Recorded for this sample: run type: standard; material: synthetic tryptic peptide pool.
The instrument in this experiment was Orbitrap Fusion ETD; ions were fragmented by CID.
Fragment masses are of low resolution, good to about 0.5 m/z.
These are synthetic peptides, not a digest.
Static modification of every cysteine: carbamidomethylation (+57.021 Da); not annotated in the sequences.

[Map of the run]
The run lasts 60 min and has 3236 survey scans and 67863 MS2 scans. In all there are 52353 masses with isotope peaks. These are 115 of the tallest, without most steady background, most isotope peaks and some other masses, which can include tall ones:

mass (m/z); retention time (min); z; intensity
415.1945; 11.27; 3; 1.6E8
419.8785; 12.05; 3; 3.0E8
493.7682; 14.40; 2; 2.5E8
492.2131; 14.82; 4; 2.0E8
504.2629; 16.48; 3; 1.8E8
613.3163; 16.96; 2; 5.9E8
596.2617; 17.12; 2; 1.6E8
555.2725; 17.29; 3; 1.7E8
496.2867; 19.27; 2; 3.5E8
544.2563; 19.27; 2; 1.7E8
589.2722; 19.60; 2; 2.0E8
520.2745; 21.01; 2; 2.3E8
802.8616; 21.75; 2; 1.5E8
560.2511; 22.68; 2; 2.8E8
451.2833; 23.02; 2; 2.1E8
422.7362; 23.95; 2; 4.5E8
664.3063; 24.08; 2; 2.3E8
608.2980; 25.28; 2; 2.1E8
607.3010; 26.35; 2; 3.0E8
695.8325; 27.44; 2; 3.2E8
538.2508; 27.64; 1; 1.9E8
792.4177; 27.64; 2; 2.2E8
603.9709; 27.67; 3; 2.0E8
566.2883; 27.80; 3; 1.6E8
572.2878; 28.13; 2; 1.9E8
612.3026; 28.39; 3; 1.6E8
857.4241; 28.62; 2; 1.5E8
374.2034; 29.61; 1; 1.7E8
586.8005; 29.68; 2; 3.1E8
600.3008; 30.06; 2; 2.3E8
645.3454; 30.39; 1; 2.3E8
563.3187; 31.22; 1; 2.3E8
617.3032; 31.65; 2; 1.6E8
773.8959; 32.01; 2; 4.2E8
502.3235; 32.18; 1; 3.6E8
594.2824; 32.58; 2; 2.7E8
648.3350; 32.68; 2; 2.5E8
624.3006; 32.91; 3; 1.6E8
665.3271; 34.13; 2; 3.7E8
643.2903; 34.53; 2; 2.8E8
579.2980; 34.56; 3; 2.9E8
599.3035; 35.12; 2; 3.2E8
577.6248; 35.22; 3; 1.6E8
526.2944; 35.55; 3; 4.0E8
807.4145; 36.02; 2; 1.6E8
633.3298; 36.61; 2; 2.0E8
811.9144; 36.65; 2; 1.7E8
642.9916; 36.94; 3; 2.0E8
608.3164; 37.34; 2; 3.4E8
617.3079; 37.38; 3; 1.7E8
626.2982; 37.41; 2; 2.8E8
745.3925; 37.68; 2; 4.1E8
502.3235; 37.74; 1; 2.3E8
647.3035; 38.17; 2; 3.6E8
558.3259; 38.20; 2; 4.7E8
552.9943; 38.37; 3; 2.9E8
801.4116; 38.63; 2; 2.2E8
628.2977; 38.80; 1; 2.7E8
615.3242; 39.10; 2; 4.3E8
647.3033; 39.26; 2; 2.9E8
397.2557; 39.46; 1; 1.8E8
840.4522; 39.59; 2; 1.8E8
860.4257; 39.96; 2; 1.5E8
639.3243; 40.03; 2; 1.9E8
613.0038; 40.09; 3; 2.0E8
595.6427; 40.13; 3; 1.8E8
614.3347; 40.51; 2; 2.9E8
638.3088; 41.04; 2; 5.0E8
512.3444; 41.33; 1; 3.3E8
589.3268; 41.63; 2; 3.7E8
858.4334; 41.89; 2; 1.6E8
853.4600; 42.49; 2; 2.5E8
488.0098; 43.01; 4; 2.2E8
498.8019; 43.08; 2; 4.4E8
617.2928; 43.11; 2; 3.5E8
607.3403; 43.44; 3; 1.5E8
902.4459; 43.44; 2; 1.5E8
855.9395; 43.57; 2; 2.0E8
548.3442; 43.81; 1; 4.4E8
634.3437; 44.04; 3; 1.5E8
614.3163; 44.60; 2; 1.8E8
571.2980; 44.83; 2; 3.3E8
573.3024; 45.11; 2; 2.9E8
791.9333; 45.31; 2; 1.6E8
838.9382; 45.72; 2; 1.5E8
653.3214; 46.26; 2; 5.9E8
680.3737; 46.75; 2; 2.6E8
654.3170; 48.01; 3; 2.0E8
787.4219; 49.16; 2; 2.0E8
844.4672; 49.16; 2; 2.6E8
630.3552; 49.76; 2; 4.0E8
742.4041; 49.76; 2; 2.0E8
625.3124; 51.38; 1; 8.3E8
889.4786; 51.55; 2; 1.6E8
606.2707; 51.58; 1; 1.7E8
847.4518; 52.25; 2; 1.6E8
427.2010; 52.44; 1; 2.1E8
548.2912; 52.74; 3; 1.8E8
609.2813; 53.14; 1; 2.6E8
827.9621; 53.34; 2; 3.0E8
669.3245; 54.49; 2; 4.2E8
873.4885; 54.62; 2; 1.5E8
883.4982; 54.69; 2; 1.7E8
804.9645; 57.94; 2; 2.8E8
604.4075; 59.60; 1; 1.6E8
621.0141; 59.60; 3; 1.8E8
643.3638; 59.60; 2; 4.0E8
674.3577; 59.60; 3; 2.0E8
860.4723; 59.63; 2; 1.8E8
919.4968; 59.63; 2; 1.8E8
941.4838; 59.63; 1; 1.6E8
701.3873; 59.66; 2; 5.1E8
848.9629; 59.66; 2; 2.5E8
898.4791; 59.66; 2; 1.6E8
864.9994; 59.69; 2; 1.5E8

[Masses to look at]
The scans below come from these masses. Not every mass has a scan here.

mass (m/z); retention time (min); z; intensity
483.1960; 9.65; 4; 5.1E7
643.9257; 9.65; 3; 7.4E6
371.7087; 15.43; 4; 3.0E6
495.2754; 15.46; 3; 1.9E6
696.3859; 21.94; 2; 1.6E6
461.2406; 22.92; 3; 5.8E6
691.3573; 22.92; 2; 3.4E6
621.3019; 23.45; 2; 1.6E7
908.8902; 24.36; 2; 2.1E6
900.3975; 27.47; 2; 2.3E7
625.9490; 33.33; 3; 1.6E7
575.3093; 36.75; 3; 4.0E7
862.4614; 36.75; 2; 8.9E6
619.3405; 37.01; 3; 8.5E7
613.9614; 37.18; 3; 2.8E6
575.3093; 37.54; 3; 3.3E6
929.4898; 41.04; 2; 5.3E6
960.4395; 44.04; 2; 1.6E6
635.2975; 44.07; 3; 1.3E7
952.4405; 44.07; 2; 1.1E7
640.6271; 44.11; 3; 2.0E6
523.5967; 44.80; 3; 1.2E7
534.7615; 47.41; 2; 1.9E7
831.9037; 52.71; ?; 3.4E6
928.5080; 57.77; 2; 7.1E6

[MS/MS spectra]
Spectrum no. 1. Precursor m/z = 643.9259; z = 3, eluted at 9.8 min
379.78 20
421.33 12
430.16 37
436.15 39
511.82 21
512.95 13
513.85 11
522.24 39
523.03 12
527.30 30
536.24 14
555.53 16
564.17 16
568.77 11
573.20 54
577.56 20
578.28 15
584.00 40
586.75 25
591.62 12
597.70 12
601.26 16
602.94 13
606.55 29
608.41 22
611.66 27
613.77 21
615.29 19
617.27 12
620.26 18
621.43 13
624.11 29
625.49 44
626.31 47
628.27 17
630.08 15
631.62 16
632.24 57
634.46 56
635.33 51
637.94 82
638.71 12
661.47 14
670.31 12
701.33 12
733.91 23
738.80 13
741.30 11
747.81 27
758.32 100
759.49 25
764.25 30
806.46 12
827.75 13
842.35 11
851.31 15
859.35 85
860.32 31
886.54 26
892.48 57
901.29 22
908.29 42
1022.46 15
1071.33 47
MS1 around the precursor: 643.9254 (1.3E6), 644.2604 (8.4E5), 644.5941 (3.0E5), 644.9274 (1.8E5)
Candidates:
- ASCRCESGYTGQHCEK (99%)
Interpreted peaks: [(436.15, "y3"), (573.20, "y4"), (701.33, "y5"), (758.32, "y6"), (379.78, "y6++"), (859.35, "y7"), (430.16, "y7++"), (1022.46, "y8"), (511.82, "y8++"), (584.00, "y10++"), (806.46, "y13++"), (886.54, "y14++"), (764.25, "b6"), (851.31, "b7"), (908.29, "b8"), (1071.33, "b9"), (536.24, "b9++"), (586.75, "b10++"), (615.29, "b11++"), (747.81, "b13++"), (827.75, "b14++"), (892.48, "b15++"), (741.30, "y6-NH3"), (842.35, "y7-NH3"), (527.30, "b9-H2O++"), (738.80, "b13-H2O++"), (637.94, "parent-H2O+++"), (759.49, "y6 isotope"), (860.32, "y7 isotope")]

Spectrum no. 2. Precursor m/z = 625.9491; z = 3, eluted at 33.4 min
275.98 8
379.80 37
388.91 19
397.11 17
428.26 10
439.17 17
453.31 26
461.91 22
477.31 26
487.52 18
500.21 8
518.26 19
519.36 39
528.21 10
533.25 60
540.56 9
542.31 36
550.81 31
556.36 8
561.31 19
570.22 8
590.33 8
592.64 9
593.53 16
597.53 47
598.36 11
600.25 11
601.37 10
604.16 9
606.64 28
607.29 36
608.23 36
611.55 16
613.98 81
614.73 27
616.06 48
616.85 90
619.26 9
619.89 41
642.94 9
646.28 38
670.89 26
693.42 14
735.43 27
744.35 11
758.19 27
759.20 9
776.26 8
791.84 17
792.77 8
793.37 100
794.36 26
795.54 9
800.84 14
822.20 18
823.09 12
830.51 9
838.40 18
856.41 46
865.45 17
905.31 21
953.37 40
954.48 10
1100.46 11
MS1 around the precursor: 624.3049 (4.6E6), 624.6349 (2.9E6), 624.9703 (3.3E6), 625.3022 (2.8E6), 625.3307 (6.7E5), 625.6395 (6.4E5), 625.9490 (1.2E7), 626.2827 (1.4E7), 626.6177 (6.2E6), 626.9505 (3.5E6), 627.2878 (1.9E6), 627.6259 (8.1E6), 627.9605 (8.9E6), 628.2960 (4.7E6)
Candidates:
- ESHHIGDFCFQEIEK (99%)
Interpreted peaks: [(275.98, "y2"), (518.26, "y4"), (646.28, "y5"), (793.37, "y6"), (953.37, "y7"), (477.31, "y7++"), (1100.46, "y8"), (550.81, "y8++"), (693.42, "y11++"), (830.51, "y13++"), (604.16, "b5"), (776.26, "b7"), (542.31, "b9++"), (616.06, "b10++"), (744.35, "b12++"), (800.84, "b13++"), (500.21, "y4-H2O"), (379.80, "b7-H2O++"), (533.25, "b9-H2O++"), (670.89, "b11-H2O++"), (735.43, "b12-H2O++"), (856.41, "b14-H2O++"), (619.89, "parent-H2O+++"), (794.36, "y6 isotope"), (954.48, "y7 isotope")]

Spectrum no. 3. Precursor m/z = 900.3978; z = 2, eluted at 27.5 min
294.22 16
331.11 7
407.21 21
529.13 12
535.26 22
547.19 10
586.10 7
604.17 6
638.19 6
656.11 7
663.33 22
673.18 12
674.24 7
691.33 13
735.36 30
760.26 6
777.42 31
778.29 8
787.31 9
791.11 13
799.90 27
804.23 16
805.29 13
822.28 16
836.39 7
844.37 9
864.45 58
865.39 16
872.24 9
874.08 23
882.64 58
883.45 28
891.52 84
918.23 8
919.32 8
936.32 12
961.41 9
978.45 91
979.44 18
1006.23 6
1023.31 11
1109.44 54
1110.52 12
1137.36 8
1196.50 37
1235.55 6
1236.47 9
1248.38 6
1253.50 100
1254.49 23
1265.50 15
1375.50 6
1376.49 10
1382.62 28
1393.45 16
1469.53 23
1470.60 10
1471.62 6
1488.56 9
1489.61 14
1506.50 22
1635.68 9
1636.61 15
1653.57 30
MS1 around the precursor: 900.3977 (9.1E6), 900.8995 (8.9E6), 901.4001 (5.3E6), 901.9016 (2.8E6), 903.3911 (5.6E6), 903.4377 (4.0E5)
Candidates:
- SNESEGSMNSNQQLFK (99%)
Interpreted peaks: [(294.22, "y2"), (407.21, "y3"), (535.26, "y4"), (663.33, "y5"), (777.42, "y6"), (864.45, "y7"), (978.45, "y8"), (1109.44, "y9"), (1196.50, "y10"), (1253.50, "y11"), (1382.62, "y12"), (1469.53, "y13"), (735.36, "y13++"), (799.90, "y14++"), (331.11, "b3"), (547.19, "b5"), (604.17, "b6"), (691.33, "b7"), (822.28, "b8"), (936.32, "b9"), (1023.31, "b10"), (1137.36, "b11"), (1265.50, "b12"), (1393.45, "b13"), (1506.50, "b14"), (1653.57, "b15"), (760.26, "y6-NH3"), (961.41, "y8-NH3"), (1235.55, "y11-H2O"), (1236.47, "y11-NH3"), (529.13, "b5-H2O"), (586.10, "b6-H2O"), (673.18, "b7-H2O"), (804.23, "b8-H2O"), (918.23, "b9-H2O"), (1006.23, "b10-NH3"), (1248.38, "b12-NH3"), (1375.50, "b13-H2O"), (1376.49, "b13-NH3"), (1488.56, "b14-H2O"), (1489.61, "b14-NH3"), (1635.68, "b15-H2O"), (1636.61, "b15-NH3"), (891.52, "parent-H2O++"), (778.29, "y6 isotope"), (865.39, "y7 isotope"), (979.44, "y8 isotope"), (1110.52, "y9 isotope"), (1254.49, "y11 isotope"), (1470.60, "y13 isotope")]

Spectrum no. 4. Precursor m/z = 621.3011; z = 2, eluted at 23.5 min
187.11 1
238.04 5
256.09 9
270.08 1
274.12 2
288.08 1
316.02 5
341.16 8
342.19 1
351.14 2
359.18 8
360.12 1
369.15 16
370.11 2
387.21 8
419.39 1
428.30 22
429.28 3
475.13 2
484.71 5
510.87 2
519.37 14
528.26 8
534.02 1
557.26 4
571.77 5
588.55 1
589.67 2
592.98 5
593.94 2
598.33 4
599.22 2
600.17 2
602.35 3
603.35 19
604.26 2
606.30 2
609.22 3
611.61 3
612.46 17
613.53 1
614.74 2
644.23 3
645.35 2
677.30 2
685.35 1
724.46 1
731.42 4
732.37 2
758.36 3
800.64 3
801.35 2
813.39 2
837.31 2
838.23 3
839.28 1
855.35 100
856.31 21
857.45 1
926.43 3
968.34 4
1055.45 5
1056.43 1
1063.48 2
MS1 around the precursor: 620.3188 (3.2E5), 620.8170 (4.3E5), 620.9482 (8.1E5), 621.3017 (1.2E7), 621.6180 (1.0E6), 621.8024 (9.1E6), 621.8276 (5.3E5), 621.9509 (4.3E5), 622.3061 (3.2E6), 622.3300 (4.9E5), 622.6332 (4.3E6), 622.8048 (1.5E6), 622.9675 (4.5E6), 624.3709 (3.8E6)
Candidates:
- VSSLPNSQIHC (99%)
Interpreted peaks: [(316.02, "y2"), (557.26, "y4"), (644.23, "y5"), (758.36, "y6"), (855.35, "y7"), (428.30, "y7++"), (968.34, "y8"), (484.71, "y8++"), (1055.45, "y9"), (528.26, "y9++"), (571.77, "y10++"), (274.12, "b3"), (387.21, "b4"), (598.33, "b6"), (685.35, "b7"), (813.39, "b8"), (926.43, "b9"), (1063.48, "b10"), (837.31, "y7-H2O"), (838.23, "y7-NH3"), (519.37, "y9-H2O++"), (256.09, "b3-H2O"), (369.15, "b4-H2O"), (359.18, "a4"), (612.46, "parent-H2O++"), (370.11, "b4-H2O isotope"), (599.22, "b6 isotope"), (839.28, "y7-NH3 isotope"), (856.31, "y7 isotope"), (1056.43, "y9 isotope")]

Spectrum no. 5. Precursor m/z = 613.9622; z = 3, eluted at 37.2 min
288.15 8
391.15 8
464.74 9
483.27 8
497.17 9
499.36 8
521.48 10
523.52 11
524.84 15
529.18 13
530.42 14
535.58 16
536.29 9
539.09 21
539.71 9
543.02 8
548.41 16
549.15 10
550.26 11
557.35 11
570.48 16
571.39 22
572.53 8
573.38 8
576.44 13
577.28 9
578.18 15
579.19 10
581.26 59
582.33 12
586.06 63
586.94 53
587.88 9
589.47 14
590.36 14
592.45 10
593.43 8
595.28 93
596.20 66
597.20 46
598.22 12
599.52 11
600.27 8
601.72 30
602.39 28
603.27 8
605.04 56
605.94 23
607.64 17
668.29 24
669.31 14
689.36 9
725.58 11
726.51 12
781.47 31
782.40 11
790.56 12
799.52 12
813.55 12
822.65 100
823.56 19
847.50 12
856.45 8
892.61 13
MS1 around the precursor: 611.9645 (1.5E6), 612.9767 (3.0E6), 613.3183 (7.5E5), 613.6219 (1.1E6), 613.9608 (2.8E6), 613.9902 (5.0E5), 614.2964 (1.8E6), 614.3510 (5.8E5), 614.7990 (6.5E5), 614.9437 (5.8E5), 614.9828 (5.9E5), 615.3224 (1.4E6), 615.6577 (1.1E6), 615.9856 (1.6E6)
Candidates:
- FMARNYEFLAYEASK (90%)
Interpreted peaks: [(668.29, "y6"), (391.15, "y7++"), (464.74, "y8++"), (529.18, "y9++"), (530.42, "b8++"), (288.15, "y3-NH3"), (781.47, "y7 or y13++"), (669.31, "y6 isotope")]

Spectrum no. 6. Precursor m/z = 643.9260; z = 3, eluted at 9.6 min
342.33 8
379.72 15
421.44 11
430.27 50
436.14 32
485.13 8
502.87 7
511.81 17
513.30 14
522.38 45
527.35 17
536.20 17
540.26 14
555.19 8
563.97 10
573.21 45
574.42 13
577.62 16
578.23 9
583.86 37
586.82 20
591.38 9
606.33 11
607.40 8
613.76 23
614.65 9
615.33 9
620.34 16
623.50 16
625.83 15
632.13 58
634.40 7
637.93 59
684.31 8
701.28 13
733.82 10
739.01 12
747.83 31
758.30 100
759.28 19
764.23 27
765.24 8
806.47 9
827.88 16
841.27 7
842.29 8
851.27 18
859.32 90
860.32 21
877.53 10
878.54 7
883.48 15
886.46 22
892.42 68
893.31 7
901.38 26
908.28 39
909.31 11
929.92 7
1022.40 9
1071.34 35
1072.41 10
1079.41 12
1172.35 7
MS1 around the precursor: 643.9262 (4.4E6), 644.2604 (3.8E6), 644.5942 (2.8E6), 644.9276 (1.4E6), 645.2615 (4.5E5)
Same precursor as scan 1 and at about the same time. Shared peaks include scan 1's y6++, y7, y7++, y8, y8++, y10++, y13++ and y14++.
Candidates:
- ASCRCESGYTGQHCEK (99%)
Interpreted peaks: [(436.14, "y3"), (573.21, "y4"), (701.28, "y5"), (758.30, "y6"), (379.72, "y6++"), (859.32, "y7"), (430.27, "y7++"), (1022.40, "y8"), (511.81, "y8++"), (1079.41, "y9"), (540.26, "y9++"), (583.86, "y10++"), (806.47, "y13++"), (886.46, "y14++"), (591.38, "y14+++"), (929.92, "y15++"), (764.23, "b6"), (851.27, "b7"), (908.28, "b8"), (1071.34, "b9"), (536.20, "b9++"), (1172.35, "b10"), (586.82, "b10++"), (615.33, "b11++"), (747.83, "b13++"), (827.88, "b14++"), (892.42, "b15++"), (555.19, "y4-H2O"), (684.31, "y5-NH3"), (841.27, "y7-H2O"), (842.29, "y7-NH3"), (502.87, "y8-H2O++"), (527.35, "b9-H2O++"), (606.33, "b11-H2O++"), (883.48, "b15-H2O++"), (637.93, "parent-H2O+++"), (759.28, "y6 isotope"), (765.24, "b6 isotope"), (860.32, "y7 isotope"), (909.31, "b8 isotope"), (1072.41, "b9 isotope")]

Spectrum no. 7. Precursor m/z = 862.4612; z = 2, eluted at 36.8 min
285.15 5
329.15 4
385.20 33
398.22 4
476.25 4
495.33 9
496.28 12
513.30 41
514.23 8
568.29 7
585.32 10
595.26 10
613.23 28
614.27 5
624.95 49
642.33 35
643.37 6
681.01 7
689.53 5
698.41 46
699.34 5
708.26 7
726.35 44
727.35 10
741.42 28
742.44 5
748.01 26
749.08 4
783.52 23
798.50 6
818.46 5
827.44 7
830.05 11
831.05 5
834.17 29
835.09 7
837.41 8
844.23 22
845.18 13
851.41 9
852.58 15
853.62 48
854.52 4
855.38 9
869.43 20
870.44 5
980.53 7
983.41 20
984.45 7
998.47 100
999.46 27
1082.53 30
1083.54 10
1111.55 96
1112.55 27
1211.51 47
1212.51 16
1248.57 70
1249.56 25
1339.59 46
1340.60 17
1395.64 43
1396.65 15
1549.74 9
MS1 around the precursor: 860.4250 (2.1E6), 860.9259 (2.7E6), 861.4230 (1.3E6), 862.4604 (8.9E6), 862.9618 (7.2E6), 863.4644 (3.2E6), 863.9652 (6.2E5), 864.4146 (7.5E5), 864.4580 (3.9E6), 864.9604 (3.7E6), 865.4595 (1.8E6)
Candidates:
- SAAVFHLEQVEQPLR (99%)
Interpreted peaks: [(385.20, "y3"), (513.30, "y4"), (642.33, "y5"), (741.42, "y6"), (869.43, "y7"), (998.47, "y8"), (1111.55, "y9"), (1248.57, "y10"), (624.95, "y10++"), (1395.64, "y11"), (698.41, "y11++"), (748.01, "y12++"), (783.52, "y13++"), (329.15, "b4"), (476.25, "b5"), (613.23, "b6"), (726.35, "b7"), (855.38, "b8"), (983.41, "b9"), (1082.53, "b10"), (1211.51, "b11"), (1339.59, "b12"), (1549.74, "b14"), (495.33, "y4-H2O"), (496.28, "y4-NH3"), (851.41, "y7-H2O"), (980.53, "y8-H2O"), (595.26, "b6-H2O"), (708.26, "b7-H2O"), (837.41, "b8-H2O"), (585.32, "a6"), (827.44, "a8"), (853.62, "parent-H2O++"), (514.23, "y4 isotope"), (614.27, "b6 isotope"), (643.37, "y5 isotope"), (727.35, "b7 isotope"), (742.44, "y6 isotope"), (870.44, "y7 isotope"), (984.45, "b9 isotope"), (999.46, "y8 isotope"), (1083.54, "b10 isotope"), (1112.55, "y9 isotope"), (1212.51, "b11 isotope"), (1249.56, "y10 isotope"), (1340.60, "b12 isotope"), (1396.65, "y11 isotope")]

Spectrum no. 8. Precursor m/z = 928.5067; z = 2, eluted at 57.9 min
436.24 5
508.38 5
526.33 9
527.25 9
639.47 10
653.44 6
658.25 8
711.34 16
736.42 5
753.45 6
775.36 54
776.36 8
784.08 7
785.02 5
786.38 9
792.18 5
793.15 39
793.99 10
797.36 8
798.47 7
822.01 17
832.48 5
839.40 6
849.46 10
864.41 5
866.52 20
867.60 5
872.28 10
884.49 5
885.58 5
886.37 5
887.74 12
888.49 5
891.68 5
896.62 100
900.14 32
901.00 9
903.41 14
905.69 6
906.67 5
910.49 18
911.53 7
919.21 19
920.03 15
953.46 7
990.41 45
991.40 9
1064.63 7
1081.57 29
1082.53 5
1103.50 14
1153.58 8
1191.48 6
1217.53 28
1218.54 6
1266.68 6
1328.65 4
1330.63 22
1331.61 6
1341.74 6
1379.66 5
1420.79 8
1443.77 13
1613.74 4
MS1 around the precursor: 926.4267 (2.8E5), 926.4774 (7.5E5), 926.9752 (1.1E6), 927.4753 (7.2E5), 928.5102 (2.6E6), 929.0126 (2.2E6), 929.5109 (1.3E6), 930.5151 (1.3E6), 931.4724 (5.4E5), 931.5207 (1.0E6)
Candidates:
- NVAKLLNISQPLENM[Oxidation]R (99%)
Interpreted peaks: [(436.24, "y3"), (775.36, "y6"), (903.41, "y7"), (990.41, "y8"), (1103.50, "y9"), (1217.53, "y10"), (1330.63, "y11"), (1443.77, "y12"), (786.38, "y13++"), (822.01, "y14++"), (526.33, "b5"), (639.47, "b6"), (753.45, "b7"), (866.52, "b8"), (953.46, "b9"), (1081.57, "b10"), (1420.79, "b13"), (886.37, "y7-NH3"), (508.38, "b5-H2O"), (736.42, "b7-NH3"), (849.46, "b8-NH3"), (1064.63, "b10-NH3"), (776.36, "y6 isotope"), (867.60, "b8 isotope"), (991.40, "y8 isotope"), (1082.53, "b10 isotope"), (1218.54, "y10 isotope"), (1331.61, "y11 isotope")]

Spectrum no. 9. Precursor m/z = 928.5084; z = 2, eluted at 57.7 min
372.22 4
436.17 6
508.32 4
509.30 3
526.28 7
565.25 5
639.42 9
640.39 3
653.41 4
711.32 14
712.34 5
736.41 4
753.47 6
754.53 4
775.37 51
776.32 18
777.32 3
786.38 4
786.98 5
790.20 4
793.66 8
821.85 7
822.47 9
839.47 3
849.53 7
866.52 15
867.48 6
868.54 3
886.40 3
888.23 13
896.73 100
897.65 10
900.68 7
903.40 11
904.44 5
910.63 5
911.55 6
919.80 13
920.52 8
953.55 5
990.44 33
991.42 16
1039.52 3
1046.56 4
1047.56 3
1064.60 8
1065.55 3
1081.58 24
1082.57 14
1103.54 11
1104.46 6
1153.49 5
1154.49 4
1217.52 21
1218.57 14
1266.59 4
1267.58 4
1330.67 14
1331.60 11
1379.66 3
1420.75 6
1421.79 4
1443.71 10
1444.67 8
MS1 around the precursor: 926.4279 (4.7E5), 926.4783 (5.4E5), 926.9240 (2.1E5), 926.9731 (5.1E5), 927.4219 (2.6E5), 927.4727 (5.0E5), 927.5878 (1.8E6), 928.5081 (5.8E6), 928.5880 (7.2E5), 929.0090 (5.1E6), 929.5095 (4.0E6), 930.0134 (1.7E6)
Same precursor as scan 8 and at about the same time. The peaks in common include that scan's y6, y7, y8, y9, y10, y11, y12 and y13++.
Candidates:
- NVAKLLNISQPLENM[Oxidation]R (99%)
Interpreted peaks: [(436.17, "y3"), (565.25, "y4"), (775.37, "y6"), (903.40, "y7"), (990.44, "y8"), (1103.54, "y9"), (1217.52, "y10"), (1330.67, "y11"), (1443.71, "y12"), (786.38, "y13++"), (526.28, "b5"), (639.42, "b6"), (753.47, "b7"), (866.52, "b8"), (953.55, "b9"), (1081.58, "b10"), (1420.75, "b13"), (886.40, "y7-NH3"), (508.32, "b5-H2O"), (736.41, "b7-NH3"), (849.53, "b8-NH3"), (1064.60, "b10-NH3"), (919.80, "parent-H2O++"), (640.39, "b6 isotope"), (776.32, "y6 isotope"), (867.48, "b8 isotope"), (904.44, "y7 isotope"), (991.42, "y8 isotope"), (1065.55, "b10-NH3 isotope"), (1082.57, "b10 isotope"), (1104.46, "y9 isotope"), (1218.57, "y10 isotope"), (1331.60, "y11 isotope"), (1421.79, "b13 isotope"), (1444.67, "y12 isotope")]

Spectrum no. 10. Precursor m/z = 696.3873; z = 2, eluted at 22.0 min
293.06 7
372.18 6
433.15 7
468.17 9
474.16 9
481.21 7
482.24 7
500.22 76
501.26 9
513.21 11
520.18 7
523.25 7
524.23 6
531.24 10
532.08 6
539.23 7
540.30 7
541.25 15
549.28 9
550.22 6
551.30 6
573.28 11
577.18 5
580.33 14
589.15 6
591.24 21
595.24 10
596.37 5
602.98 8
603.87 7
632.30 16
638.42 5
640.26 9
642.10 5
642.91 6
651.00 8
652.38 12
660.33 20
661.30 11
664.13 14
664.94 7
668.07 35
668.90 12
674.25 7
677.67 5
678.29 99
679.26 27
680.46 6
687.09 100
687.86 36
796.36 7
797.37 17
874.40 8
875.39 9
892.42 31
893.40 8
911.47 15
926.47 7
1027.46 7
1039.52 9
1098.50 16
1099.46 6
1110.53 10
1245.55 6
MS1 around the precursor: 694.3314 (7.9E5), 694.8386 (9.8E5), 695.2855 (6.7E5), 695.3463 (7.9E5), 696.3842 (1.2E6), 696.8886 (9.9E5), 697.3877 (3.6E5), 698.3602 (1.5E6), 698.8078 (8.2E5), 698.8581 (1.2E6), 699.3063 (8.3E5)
Candidates:
- APIAQNTPVPGQAK (99%)
Interpreted peaks: [(500.22, "y5"), (797.37, "y8"), (911.47, "y9"), (1039.52, "y10"), (520.18, "y10++"), (1110.53, "y11"), (481.21, "b5"), (595.24, "b6"), (892.42, "b9"), (1245.55, "b13"), (482.24, "y5-H2O"), (577.18, "b6-H2O"), (678.29, "b7-H2O"), (874.40, "b9-H2O"), (875.39, "b9-NH3"), (687.09, "parent-H2O++"), (501.26, "y5 isotope")]

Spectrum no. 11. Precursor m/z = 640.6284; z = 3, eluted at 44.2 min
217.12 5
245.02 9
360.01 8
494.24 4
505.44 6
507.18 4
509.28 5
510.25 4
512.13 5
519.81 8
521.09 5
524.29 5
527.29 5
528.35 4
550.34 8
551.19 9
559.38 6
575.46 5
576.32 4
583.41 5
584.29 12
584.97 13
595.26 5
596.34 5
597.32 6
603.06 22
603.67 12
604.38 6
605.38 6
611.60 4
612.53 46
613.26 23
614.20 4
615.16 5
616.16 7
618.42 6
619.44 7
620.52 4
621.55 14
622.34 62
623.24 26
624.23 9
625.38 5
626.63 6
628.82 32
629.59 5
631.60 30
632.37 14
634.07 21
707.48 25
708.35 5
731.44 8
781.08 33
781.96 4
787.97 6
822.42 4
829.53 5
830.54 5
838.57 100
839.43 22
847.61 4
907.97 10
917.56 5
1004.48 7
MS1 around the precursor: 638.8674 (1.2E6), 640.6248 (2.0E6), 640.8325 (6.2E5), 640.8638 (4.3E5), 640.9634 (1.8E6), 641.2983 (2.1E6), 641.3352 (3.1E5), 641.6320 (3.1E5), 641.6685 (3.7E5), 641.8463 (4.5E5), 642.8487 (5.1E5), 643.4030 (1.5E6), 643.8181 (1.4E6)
Candidates:
- DEDFM[Oxidation]VEFSETSLKAR (90%)
Interpreted peaks: [(519.81, "y9++"), (584.29, "y10++"), (634.07, "y11++"), (707.48, "y12++"), (781.08, "y13++"), (838.57, "y14++"), (245.02, "b2"), (360.01, "b3"), (507.18, "b4"), (217.12, "a2")]

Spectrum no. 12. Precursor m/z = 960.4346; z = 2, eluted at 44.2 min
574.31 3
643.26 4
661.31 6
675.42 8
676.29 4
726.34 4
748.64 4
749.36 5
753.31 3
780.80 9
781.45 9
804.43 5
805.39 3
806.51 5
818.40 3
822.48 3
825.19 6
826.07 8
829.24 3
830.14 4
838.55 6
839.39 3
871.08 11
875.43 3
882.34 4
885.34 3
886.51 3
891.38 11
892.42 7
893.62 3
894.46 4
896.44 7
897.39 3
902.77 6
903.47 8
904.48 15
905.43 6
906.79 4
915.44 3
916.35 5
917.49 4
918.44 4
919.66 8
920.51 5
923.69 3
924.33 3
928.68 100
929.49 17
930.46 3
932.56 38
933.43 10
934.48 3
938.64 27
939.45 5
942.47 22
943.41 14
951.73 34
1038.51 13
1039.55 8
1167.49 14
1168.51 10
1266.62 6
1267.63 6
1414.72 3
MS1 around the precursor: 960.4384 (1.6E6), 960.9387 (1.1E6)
Candidates:
- DEDFM[Oxidation]VEFSETSLKAR (99%)
Interpreted peaks: [(574.31, "y5"), (675.42, "y6"), (804.43, "y7"), (891.38, "y8"), (1038.51, "y9"), (1167.49, "y10"), (1266.62, "y11"), (780.80, "y13++"), (753.31, "b6"), (882.34, "b7"), (951.73, "parent-H2O++"), (676.29, "y6 isotope"), (805.39, "y7 isotope"), (892.42, "y8 isotope"), (1039.55, "y9 isotope"), (1168.51, "y10 isotope"), (1267.63, "y11 isotope")]

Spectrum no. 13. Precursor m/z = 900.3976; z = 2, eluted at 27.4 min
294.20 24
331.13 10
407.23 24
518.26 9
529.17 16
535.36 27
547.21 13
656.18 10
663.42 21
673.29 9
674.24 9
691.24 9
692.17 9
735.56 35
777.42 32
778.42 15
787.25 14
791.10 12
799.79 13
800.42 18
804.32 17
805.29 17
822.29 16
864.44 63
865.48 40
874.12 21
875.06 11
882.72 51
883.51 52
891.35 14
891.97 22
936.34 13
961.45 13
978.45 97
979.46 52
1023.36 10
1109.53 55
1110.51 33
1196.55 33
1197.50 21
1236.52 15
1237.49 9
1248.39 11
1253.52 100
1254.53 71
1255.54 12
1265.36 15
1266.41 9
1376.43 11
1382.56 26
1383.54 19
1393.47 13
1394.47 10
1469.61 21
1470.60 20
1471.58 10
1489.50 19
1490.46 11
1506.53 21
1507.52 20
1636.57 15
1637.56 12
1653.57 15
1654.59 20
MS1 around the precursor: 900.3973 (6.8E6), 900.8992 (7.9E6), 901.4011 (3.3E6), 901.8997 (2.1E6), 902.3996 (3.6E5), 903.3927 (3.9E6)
The same precursor as scan 3 and at about the same time. Shared peaks include scan 3's y8, y9, y10, y11, y12, y13, y13++ and y14++.
Candidates:
- SNESEGSMNSNQQLFK (99%)
Interpreted peaks: [(294.20, "y2"), (407.23, "y3"), (535.36, "y4"), (663.42, "y5"), (777.42, "y6"), (864.44, "y7"), (978.45, "y8"), (1109.53, "y9"), (1196.55, "y10"), (1253.52, "y11"), (1382.56, "y12"), (1469.61, "y13"), (735.56, "y13++"), (799.79, "y14++"), (331.13, "b3"), (547.21, "b5"), (691.24, "b7"), (822.29, "b8"), (936.34, "b9"), (1023.36, "b10"), (1265.36, "b12"), (1393.47, "b13"), (1506.53, "b14"), (1653.57, "b15"), (518.26, "y4-NH3"), (961.45, "y8-NH3"), (1236.52, "y11-NH3"), (529.17, "b5-H2O"), (673.29, "b7-H2O"), (674.24, "b7-NH3"), (804.32, "b8-H2O"), (1248.39, "b12-NH3"), (1376.43, "b13-NH3"), (1489.50, "b14-NH3"), (1636.57, "b15-NH3"), (891.35, "parent-H2O++"), (778.42, "y6 isotope"), (865.48, "y7 isotope"), (979.46, "y8 isotope"), (1110.51, "y9 isotope"), (1197.50, "y10 isotope"), (1237.49, "y11-NH3 isotope"), (1254.53, "y11 isotope"), (1266.41, "b12 isotope"), (1383.54, "y12 isotope"), (1394.47, "b13 isotope"), (1470.60, "y13 isotope"), (1490.46, "b14-NH3 isotope"), (1507.52, "b14 isotope"), (1637.56, "b15-NH3 isotope"), (1654.59, "b15 isotope")]

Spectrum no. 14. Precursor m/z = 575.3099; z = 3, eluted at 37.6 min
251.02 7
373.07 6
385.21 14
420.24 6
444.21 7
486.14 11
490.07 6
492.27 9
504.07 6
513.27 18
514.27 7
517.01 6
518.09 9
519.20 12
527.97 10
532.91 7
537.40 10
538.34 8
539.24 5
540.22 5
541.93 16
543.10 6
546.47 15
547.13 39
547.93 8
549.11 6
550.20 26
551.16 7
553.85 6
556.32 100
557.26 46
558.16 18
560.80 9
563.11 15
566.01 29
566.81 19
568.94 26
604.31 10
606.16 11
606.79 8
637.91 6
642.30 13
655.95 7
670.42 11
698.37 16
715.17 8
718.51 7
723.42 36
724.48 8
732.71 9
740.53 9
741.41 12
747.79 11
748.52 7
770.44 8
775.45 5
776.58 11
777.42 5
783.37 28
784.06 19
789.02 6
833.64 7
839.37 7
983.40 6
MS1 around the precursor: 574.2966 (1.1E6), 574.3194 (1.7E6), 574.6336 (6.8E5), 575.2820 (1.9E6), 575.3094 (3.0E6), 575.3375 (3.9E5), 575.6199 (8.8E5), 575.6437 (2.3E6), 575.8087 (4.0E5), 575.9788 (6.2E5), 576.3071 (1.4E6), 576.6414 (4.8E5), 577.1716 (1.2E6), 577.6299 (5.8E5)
Same neutral mass as scan 7, in a different charge state. Shared peaks include scan 7's b9, y3, y4, y5, y6, y11++, y12++ and y13++.
Candidates:
- SAAVFHLEQVEQPLR (99%)
Interpreted peaks: [(385.21, "y3"), (513.27, "y4"), (642.30, "y5"), (741.41, "y6"), (556.32, "y9++"), (698.37, "y11++"), (747.79, "y12++"), (783.37, "y13++"), (546.47, "y14+++"), (983.40, "b9"), (492.27, "b9++"), (541.93, "b10++"), (606.16, "b11++"), (670.42, "b12++"), (775.45, "b14++"), (723.42, "y6-H2O"), (514.27, "y4 isotope"), (724.48, "y6-H2O isotope")]

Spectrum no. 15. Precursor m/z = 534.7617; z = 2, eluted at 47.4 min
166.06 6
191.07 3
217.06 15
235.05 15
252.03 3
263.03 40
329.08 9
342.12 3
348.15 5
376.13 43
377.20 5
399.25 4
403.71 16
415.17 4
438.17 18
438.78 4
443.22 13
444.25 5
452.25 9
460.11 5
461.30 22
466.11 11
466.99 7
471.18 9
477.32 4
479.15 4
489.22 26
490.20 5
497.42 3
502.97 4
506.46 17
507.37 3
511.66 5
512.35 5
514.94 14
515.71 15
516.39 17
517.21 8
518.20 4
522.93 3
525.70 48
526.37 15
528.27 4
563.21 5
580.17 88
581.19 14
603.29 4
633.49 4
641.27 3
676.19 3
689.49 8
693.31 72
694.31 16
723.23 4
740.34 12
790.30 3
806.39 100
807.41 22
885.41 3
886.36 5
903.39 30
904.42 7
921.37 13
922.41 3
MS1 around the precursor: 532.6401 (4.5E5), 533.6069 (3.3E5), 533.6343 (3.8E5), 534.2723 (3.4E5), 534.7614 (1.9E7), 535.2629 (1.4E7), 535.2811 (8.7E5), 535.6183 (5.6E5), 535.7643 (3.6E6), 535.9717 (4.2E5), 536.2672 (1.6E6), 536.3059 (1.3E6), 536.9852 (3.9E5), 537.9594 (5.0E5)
Candidates:
- FDLINHYF (99%)
Interpreted peaks: [(166.06, "y1"), (329.08, "y2"), (466.11, "y3"), (580.17, "y4"), (693.31, "y5"), (806.39, "y6"), (403.71, "y6++"), (921.37, "y7"), (263.03, "b2"), (376.13, "b3"), (489.22, "b4"), (603.29, "b5"), (740.34, "b6"), (903.39, "b7"), (563.21, "y4-NH3"), (676.19, "y5-NH3"), (471.18, "b4-H2O"), (723.23, "b6-NH3"), (885.41, "b7-H2O"), (886.36, "b7-NH3"), (235.05, "a2"), (348.15, "a3"), (452.25, "b7++ or y7-H2O++"), (525.70, "parent-H2O++"), (377.20, "b3 isotope"), (490.20, "b4 isotope"), (581.19, "y4 isotope"), (694.31, "y5 isotope"), (807.41, "y6 isotope"), (922.41, "y7 isotope")]

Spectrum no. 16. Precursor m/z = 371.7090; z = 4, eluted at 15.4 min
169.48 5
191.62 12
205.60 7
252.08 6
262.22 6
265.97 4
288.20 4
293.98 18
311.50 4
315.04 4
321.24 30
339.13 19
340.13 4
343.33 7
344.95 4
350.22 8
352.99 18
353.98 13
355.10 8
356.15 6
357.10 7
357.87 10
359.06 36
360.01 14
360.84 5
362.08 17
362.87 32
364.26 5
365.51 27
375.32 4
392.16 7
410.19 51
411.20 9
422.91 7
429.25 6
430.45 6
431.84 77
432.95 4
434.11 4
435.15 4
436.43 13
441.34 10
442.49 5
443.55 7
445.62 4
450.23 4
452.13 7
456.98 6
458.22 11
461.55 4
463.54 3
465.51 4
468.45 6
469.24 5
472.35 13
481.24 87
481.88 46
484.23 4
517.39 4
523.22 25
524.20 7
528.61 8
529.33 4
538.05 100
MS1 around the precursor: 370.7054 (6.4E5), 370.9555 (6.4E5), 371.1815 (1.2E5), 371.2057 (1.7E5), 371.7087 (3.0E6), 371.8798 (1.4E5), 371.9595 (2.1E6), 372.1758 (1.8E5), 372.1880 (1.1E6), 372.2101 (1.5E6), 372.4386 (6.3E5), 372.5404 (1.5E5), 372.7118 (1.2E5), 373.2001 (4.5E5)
Candidates:
- HNSALVIHKAIHSG (99%)
Interpreted peaks: [(484.23, "y5"), (431.84, "y8++"), (481.24, "y9++"), (538.05, "y10++"), (359.06, "y10+++"), (252.08, "b2"), (339.13, "b3"), (410.19, "b4"), (523.22, "b5"), (321.24, "y9+++ or b3-H2O"), (411.20, "b4 isotope"), (524.20, "b5 isotope")]

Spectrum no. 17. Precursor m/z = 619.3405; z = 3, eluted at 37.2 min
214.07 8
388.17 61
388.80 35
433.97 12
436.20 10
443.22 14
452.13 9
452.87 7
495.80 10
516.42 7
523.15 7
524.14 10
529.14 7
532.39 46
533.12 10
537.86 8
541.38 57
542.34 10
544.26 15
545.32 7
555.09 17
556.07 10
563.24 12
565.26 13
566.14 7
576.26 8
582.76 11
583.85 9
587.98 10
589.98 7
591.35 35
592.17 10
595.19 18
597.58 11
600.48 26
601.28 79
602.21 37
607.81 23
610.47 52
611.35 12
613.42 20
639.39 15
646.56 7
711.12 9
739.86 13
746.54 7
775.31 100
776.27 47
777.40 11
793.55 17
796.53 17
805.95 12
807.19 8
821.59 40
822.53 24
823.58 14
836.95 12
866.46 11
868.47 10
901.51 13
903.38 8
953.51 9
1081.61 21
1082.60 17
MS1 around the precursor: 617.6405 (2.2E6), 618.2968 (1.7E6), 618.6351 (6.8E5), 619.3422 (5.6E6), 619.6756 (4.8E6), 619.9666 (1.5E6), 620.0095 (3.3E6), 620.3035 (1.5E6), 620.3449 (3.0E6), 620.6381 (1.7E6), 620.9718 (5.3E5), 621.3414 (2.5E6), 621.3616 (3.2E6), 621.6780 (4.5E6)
The same neutral mass as scan 8, in a different charge state, but 21 min earlier. Shared peaks include that scan's b6, b8, b9, b10, y3, y6, y7 and y14++.
Candidates:
- NVAKLLNISQPLENM[Oxidation]R (99%)
Interpreted peaks: [(436.20, "y3"), (565.26, "y4"), (775.31, "y6"), (388.17, "y6++"), (903.38, "y7"), (495.80, "y8++"), (821.59, "y14++"), (214.07, "b2"), (639.39, "b6"), (866.46, "b8"), (433.97, "b8++"), (953.51, "b9"), (1081.61, "b10"), (541.38, "b10++"), (589.98, "b11++"), (646.56, "b12++"), (711.12, "b13++"), (532.39, "b10-H2O++"), (613.42, "parent-H2O+++"), (776.27, "y6 isotope"), (1082.60, "b10 isotope")]

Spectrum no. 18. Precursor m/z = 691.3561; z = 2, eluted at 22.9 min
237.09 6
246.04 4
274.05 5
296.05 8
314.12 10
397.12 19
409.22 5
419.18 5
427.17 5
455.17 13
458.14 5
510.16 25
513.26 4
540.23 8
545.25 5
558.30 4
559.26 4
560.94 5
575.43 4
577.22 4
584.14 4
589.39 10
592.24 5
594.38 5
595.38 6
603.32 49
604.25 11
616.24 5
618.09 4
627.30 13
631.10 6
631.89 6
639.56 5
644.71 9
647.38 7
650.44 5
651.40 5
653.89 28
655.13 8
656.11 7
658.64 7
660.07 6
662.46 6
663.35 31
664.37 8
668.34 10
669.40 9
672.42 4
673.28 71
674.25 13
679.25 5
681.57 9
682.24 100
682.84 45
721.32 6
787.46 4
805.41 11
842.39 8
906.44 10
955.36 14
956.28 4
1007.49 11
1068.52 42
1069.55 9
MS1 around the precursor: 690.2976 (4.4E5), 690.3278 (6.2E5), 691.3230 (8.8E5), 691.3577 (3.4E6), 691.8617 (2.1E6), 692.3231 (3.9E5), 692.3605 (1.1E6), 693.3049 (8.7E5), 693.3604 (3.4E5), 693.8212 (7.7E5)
Candidates:
- SSSLTTHQIIHTG (99%)
Interpreted peaks: [(314.12, "y3"), (427.17, "y4"), (540.23, "y5"), (668.34, "y6"), (805.41, "y7"), (906.44, "y8"), (1007.49, "y9"), (560.94, "y10++"), (577.22, "b6"), (842.39, "b8"), (955.36, "b9"), (1068.52, "b10"), (603.32, "b11++"), (653.89, "b12++"), (296.05, "y3-H2O"), (409.22, "y4-H2O"), (651.40, "y6-NH3"), (787.46, "y7-H2O"), (458.14, "b5-H2O"), (559.26, "b6-H2O"), (682.24, "parent-H2O++"), (956.28, "b9 isotope"), (1069.55, "b10 isotope")]

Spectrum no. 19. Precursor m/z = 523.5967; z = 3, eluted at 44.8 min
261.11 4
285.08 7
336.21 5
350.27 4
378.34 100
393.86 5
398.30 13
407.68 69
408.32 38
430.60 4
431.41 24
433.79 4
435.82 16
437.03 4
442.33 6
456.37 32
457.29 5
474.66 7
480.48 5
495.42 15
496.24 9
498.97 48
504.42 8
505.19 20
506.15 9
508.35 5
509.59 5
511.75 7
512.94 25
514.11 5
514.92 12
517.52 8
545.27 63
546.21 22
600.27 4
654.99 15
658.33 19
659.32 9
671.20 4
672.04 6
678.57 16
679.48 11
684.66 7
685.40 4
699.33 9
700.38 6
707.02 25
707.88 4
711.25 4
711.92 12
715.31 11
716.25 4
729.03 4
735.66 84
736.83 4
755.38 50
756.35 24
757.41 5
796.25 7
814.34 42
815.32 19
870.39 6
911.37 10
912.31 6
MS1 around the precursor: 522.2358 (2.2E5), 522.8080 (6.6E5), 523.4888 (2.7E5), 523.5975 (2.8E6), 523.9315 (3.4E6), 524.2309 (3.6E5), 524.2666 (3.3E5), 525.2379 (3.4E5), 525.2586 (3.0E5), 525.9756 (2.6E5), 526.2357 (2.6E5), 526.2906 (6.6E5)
Candidates:
- VGYHLEDPLFHLE (99%)
Interpreted peaks: [(261.11, "y2"), (398.30, "y3"), (545.27, "y4"), (658.33, "y5"), (755.38, "y6"), (378.34, "y6++"), (870.39, "y7"), (435.82, "y7++"), (707.02, "y11++"), (735.66, "y12++"), (699.33, "b6"), (350.27, "b6++"), (814.34, "b7"), (407.68, "b7++"), (911.37, "b8"), (456.37, "b8++"), (512.94, "b9++"), (654.99, "b11++"), (546.21, "y4 isotope"), (659.32, "y5 isotope"), (756.35, "y6 isotope"), (815.32, "b7 isotope"), (912.31, "b8 isotope")]

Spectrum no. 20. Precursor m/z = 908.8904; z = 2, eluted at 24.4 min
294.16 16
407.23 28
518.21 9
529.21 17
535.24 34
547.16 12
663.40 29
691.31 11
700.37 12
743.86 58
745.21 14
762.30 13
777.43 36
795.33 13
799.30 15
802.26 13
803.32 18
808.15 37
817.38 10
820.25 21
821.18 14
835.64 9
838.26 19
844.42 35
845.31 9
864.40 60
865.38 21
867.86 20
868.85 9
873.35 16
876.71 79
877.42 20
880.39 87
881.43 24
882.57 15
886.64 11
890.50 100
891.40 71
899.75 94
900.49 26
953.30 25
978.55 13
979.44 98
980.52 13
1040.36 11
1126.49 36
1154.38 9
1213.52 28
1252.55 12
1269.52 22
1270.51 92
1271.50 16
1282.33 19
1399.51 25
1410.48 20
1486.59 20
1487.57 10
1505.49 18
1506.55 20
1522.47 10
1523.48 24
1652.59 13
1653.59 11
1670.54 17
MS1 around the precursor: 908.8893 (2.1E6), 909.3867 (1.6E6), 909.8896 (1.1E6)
Compared with scan 3, the neutral mass is about 16.99 Da heavier. Recurring here: scan 3's b5, b7, y2, y3, y4, y5, y6 and y7. Shifted by that mass: scan 3's b9 to 953.30, b10 to 1040.36, b11 to 1154.38, b12 to 1282.33, b13 to 1410.48.
Candidates:
- SNESEGSM[Oxidation]N[Deamidated]SNQQLFK (99%)
Interpreted peaks: [(294.16, "y2"), (407.23, "y3"), (535.24, "y4"), (663.40, "y5"), (777.43, "y6"), (864.40, "y7"), (979.44, "y8"), (1126.49, "y9"), (1213.52, "y10"), (1270.51, "y11"), (1399.51, "y12"), (700.37, "y12++"), (1486.59, "y13"), (743.86, "y13++"), (808.15, "y14++"), (547.16, "b5"), (691.31, "b7"), (838.26, "b8"), (953.30, "b9"), (1040.36, "b10"), (1154.38, "b11"), (1282.33, "b12"), (1410.48, "b13"), (1523.48, "b14"), (1670.54, "b15"), (518.21, "y4-NH3"), (1252.55, "y11-H2O"), (529.21, "b5-H2O"), (820.25, "b8-H2O"), (1505.49, "b14-H2O"), (1506.55, "b14-NH3"), (1652.59, "b15-H2O"), (899.75, "parent-H2O++"), (980.52, "y8 isotope"), (1271.50, "y11 isotope"), (1487.57, "y13 isotope")]

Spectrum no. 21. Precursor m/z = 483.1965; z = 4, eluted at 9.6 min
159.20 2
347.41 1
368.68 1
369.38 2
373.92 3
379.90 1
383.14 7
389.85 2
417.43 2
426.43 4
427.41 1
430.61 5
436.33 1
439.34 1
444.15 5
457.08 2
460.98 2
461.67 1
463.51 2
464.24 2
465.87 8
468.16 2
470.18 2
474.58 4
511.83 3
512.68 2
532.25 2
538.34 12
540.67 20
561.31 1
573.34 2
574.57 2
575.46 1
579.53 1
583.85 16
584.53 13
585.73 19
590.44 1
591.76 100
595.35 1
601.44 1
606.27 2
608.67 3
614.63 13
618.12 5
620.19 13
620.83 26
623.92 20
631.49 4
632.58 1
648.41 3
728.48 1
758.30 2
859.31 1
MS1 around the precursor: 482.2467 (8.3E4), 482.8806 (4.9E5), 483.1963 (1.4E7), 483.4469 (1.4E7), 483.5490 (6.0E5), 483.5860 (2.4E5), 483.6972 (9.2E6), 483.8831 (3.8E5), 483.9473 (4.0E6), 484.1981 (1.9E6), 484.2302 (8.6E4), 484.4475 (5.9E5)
The same neutral mass as scan 6, at another charge and at about the same time. The peaks in common include that scan's y4, y8++, y9++ and y10++.
Candidates:
- ASCRCESGYTGQHCEK (99%)
Interpreted peaks: [(573.34, "y4"), (511.83, "y8++"), (540.67, "y9++"), (583.85, "y10++"), (648.41, "y11++"), (538.34, "y13+++"), (159.20, "b2"), (618.12, "b5-NH3")]

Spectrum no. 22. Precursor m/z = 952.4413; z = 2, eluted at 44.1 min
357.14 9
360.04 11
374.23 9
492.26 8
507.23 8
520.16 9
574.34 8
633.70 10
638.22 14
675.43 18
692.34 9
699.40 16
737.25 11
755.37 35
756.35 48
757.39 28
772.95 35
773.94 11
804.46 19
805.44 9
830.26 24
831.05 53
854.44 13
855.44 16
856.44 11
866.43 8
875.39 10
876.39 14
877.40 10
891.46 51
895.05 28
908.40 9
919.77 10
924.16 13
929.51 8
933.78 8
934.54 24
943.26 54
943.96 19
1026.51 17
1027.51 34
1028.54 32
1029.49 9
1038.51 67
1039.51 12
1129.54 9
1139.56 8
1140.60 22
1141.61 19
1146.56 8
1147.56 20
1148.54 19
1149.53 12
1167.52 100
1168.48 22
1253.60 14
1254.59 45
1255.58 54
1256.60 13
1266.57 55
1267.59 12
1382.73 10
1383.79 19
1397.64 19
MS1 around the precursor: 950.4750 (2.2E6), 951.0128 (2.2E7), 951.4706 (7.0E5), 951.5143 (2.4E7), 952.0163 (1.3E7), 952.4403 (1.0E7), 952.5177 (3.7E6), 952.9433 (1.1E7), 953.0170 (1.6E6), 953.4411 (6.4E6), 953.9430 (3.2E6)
Compared with scan 12, this peptide measures about 15.99 Da lighter. Recurring here: that scan's y5, y6, y7, y8, y9, y10 and y11. Moved by the same mass, divided by the ion's charge: that scan's b6 to 737.25, y13++ to 772.95.
Candidates:
- DEDFMVEFSETSLKAR (99%)
Interpreted peaks: [(374.23, "y3"), (574.34, "y5"), (675.43, "y6"), (804.46, "y7"), (891.46, "y8"), (1038.51, "y9"), (1167.52, "y10"), (1266.57, "y11"), (1397.64, "y12"), (699.40, "y12++"), (772.95, "y13++"), (895.05, "y15++"), (360.04, "b3"), (507.23, "b4"), (638.22, "b5"), (737.25, "b6"), (357.14, "y3-NH3"), (943.26, "parent-H2O++"), (805.44, "y7 isotope"), (1039.51, "y9 isotope"), (1168.48, "y10 isotope"), (1267.59, "y11 isotope")]

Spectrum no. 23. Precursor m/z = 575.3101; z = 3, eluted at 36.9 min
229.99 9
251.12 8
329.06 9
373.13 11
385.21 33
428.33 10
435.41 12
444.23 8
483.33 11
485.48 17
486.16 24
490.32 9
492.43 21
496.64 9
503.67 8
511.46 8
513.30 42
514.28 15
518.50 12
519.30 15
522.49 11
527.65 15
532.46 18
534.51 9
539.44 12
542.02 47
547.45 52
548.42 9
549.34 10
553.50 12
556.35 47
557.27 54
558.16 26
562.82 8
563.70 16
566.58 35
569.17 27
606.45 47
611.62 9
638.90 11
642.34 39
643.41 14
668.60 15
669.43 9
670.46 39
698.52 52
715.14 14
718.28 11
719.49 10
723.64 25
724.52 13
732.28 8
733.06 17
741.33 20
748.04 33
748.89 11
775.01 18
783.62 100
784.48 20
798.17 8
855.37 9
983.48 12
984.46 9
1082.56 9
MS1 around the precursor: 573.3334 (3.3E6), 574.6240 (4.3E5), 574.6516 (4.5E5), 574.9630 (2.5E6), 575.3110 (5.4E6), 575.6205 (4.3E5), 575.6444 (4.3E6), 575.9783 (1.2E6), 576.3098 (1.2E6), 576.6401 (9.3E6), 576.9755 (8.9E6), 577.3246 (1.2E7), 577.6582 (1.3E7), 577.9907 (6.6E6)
Same precursor as scan 14. The peaks in common include scan 14's y3, y4, y5, y6, y9++, y11++, y12++ and y13++.
Candidates:
- SAAVFHLEQVEQPLR (99%)
Interpreted peaks: [(385.21, "y3"), (513.30, "y4"), (642.34, "y5"), (741.33, "y6"), (435.41, "y7++"), (556.35, "y9++"), (698.52, "y11++"), (748.04, "y12++"), (783.62, "y13++"), (229.99, "b3"), (329.06, "b4"), (855.37, "b8"), (428.33, "b8++"), (983.48, "b9"), (492.43, "b9++"), (1082.56, "b10"), (542.02, "b10++"), (606.45, "b11++"), (670.46, "b12++"), (483.33, "b9-H2O++"), (514.28, "y4 isotope"), (643.41, "y5 isotope"), (984.46, "b9 isotope")]

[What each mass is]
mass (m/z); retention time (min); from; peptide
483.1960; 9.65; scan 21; ASCRCESGYTGQHCEK
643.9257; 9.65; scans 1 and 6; ASCRCESGYTGQHCEK
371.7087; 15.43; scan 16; HNSALVIHKAIHSG
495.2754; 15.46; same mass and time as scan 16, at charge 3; HNSALVIHKAIHSG
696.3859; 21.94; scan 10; APIAQNTPVPGQAK
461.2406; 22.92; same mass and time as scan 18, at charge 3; SSSLTTHQIIHTG
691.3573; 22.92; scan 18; SSSLTTHQIIHTG
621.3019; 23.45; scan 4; VSSLPNSQIHC
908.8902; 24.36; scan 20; SNESEGSM[Oxidation]N[Deamidated]SNQQLFK
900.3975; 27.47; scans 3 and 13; SNESEGSMNSNQQLFK
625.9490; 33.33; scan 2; ESHHIGDFCFQEIEK
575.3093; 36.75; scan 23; SAAVFHLEQVEQPLR
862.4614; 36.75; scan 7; SAAVFHLEQVEQPLR
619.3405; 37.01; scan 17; NVAKLLNISQPLENM[Oxidation]R
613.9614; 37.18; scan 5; FMARNYEFLAYEASK
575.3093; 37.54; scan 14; SAAVFHLEQVEQPLR
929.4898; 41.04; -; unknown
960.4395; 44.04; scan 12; DEDFM[Oxidation]VEFSETSLKAR
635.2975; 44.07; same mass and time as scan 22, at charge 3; DEDFMVEFSETSLKAR
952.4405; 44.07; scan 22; DEDFMVEFSETSLKAR
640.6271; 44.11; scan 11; DEDFM[Oxidation]VEFSETSLKAR
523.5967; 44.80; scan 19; VGYHLEDPLFHLE
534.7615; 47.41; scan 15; FDLINHYF
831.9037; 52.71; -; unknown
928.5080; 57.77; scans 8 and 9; NVAKLLNISQPLENM[Oxidation]R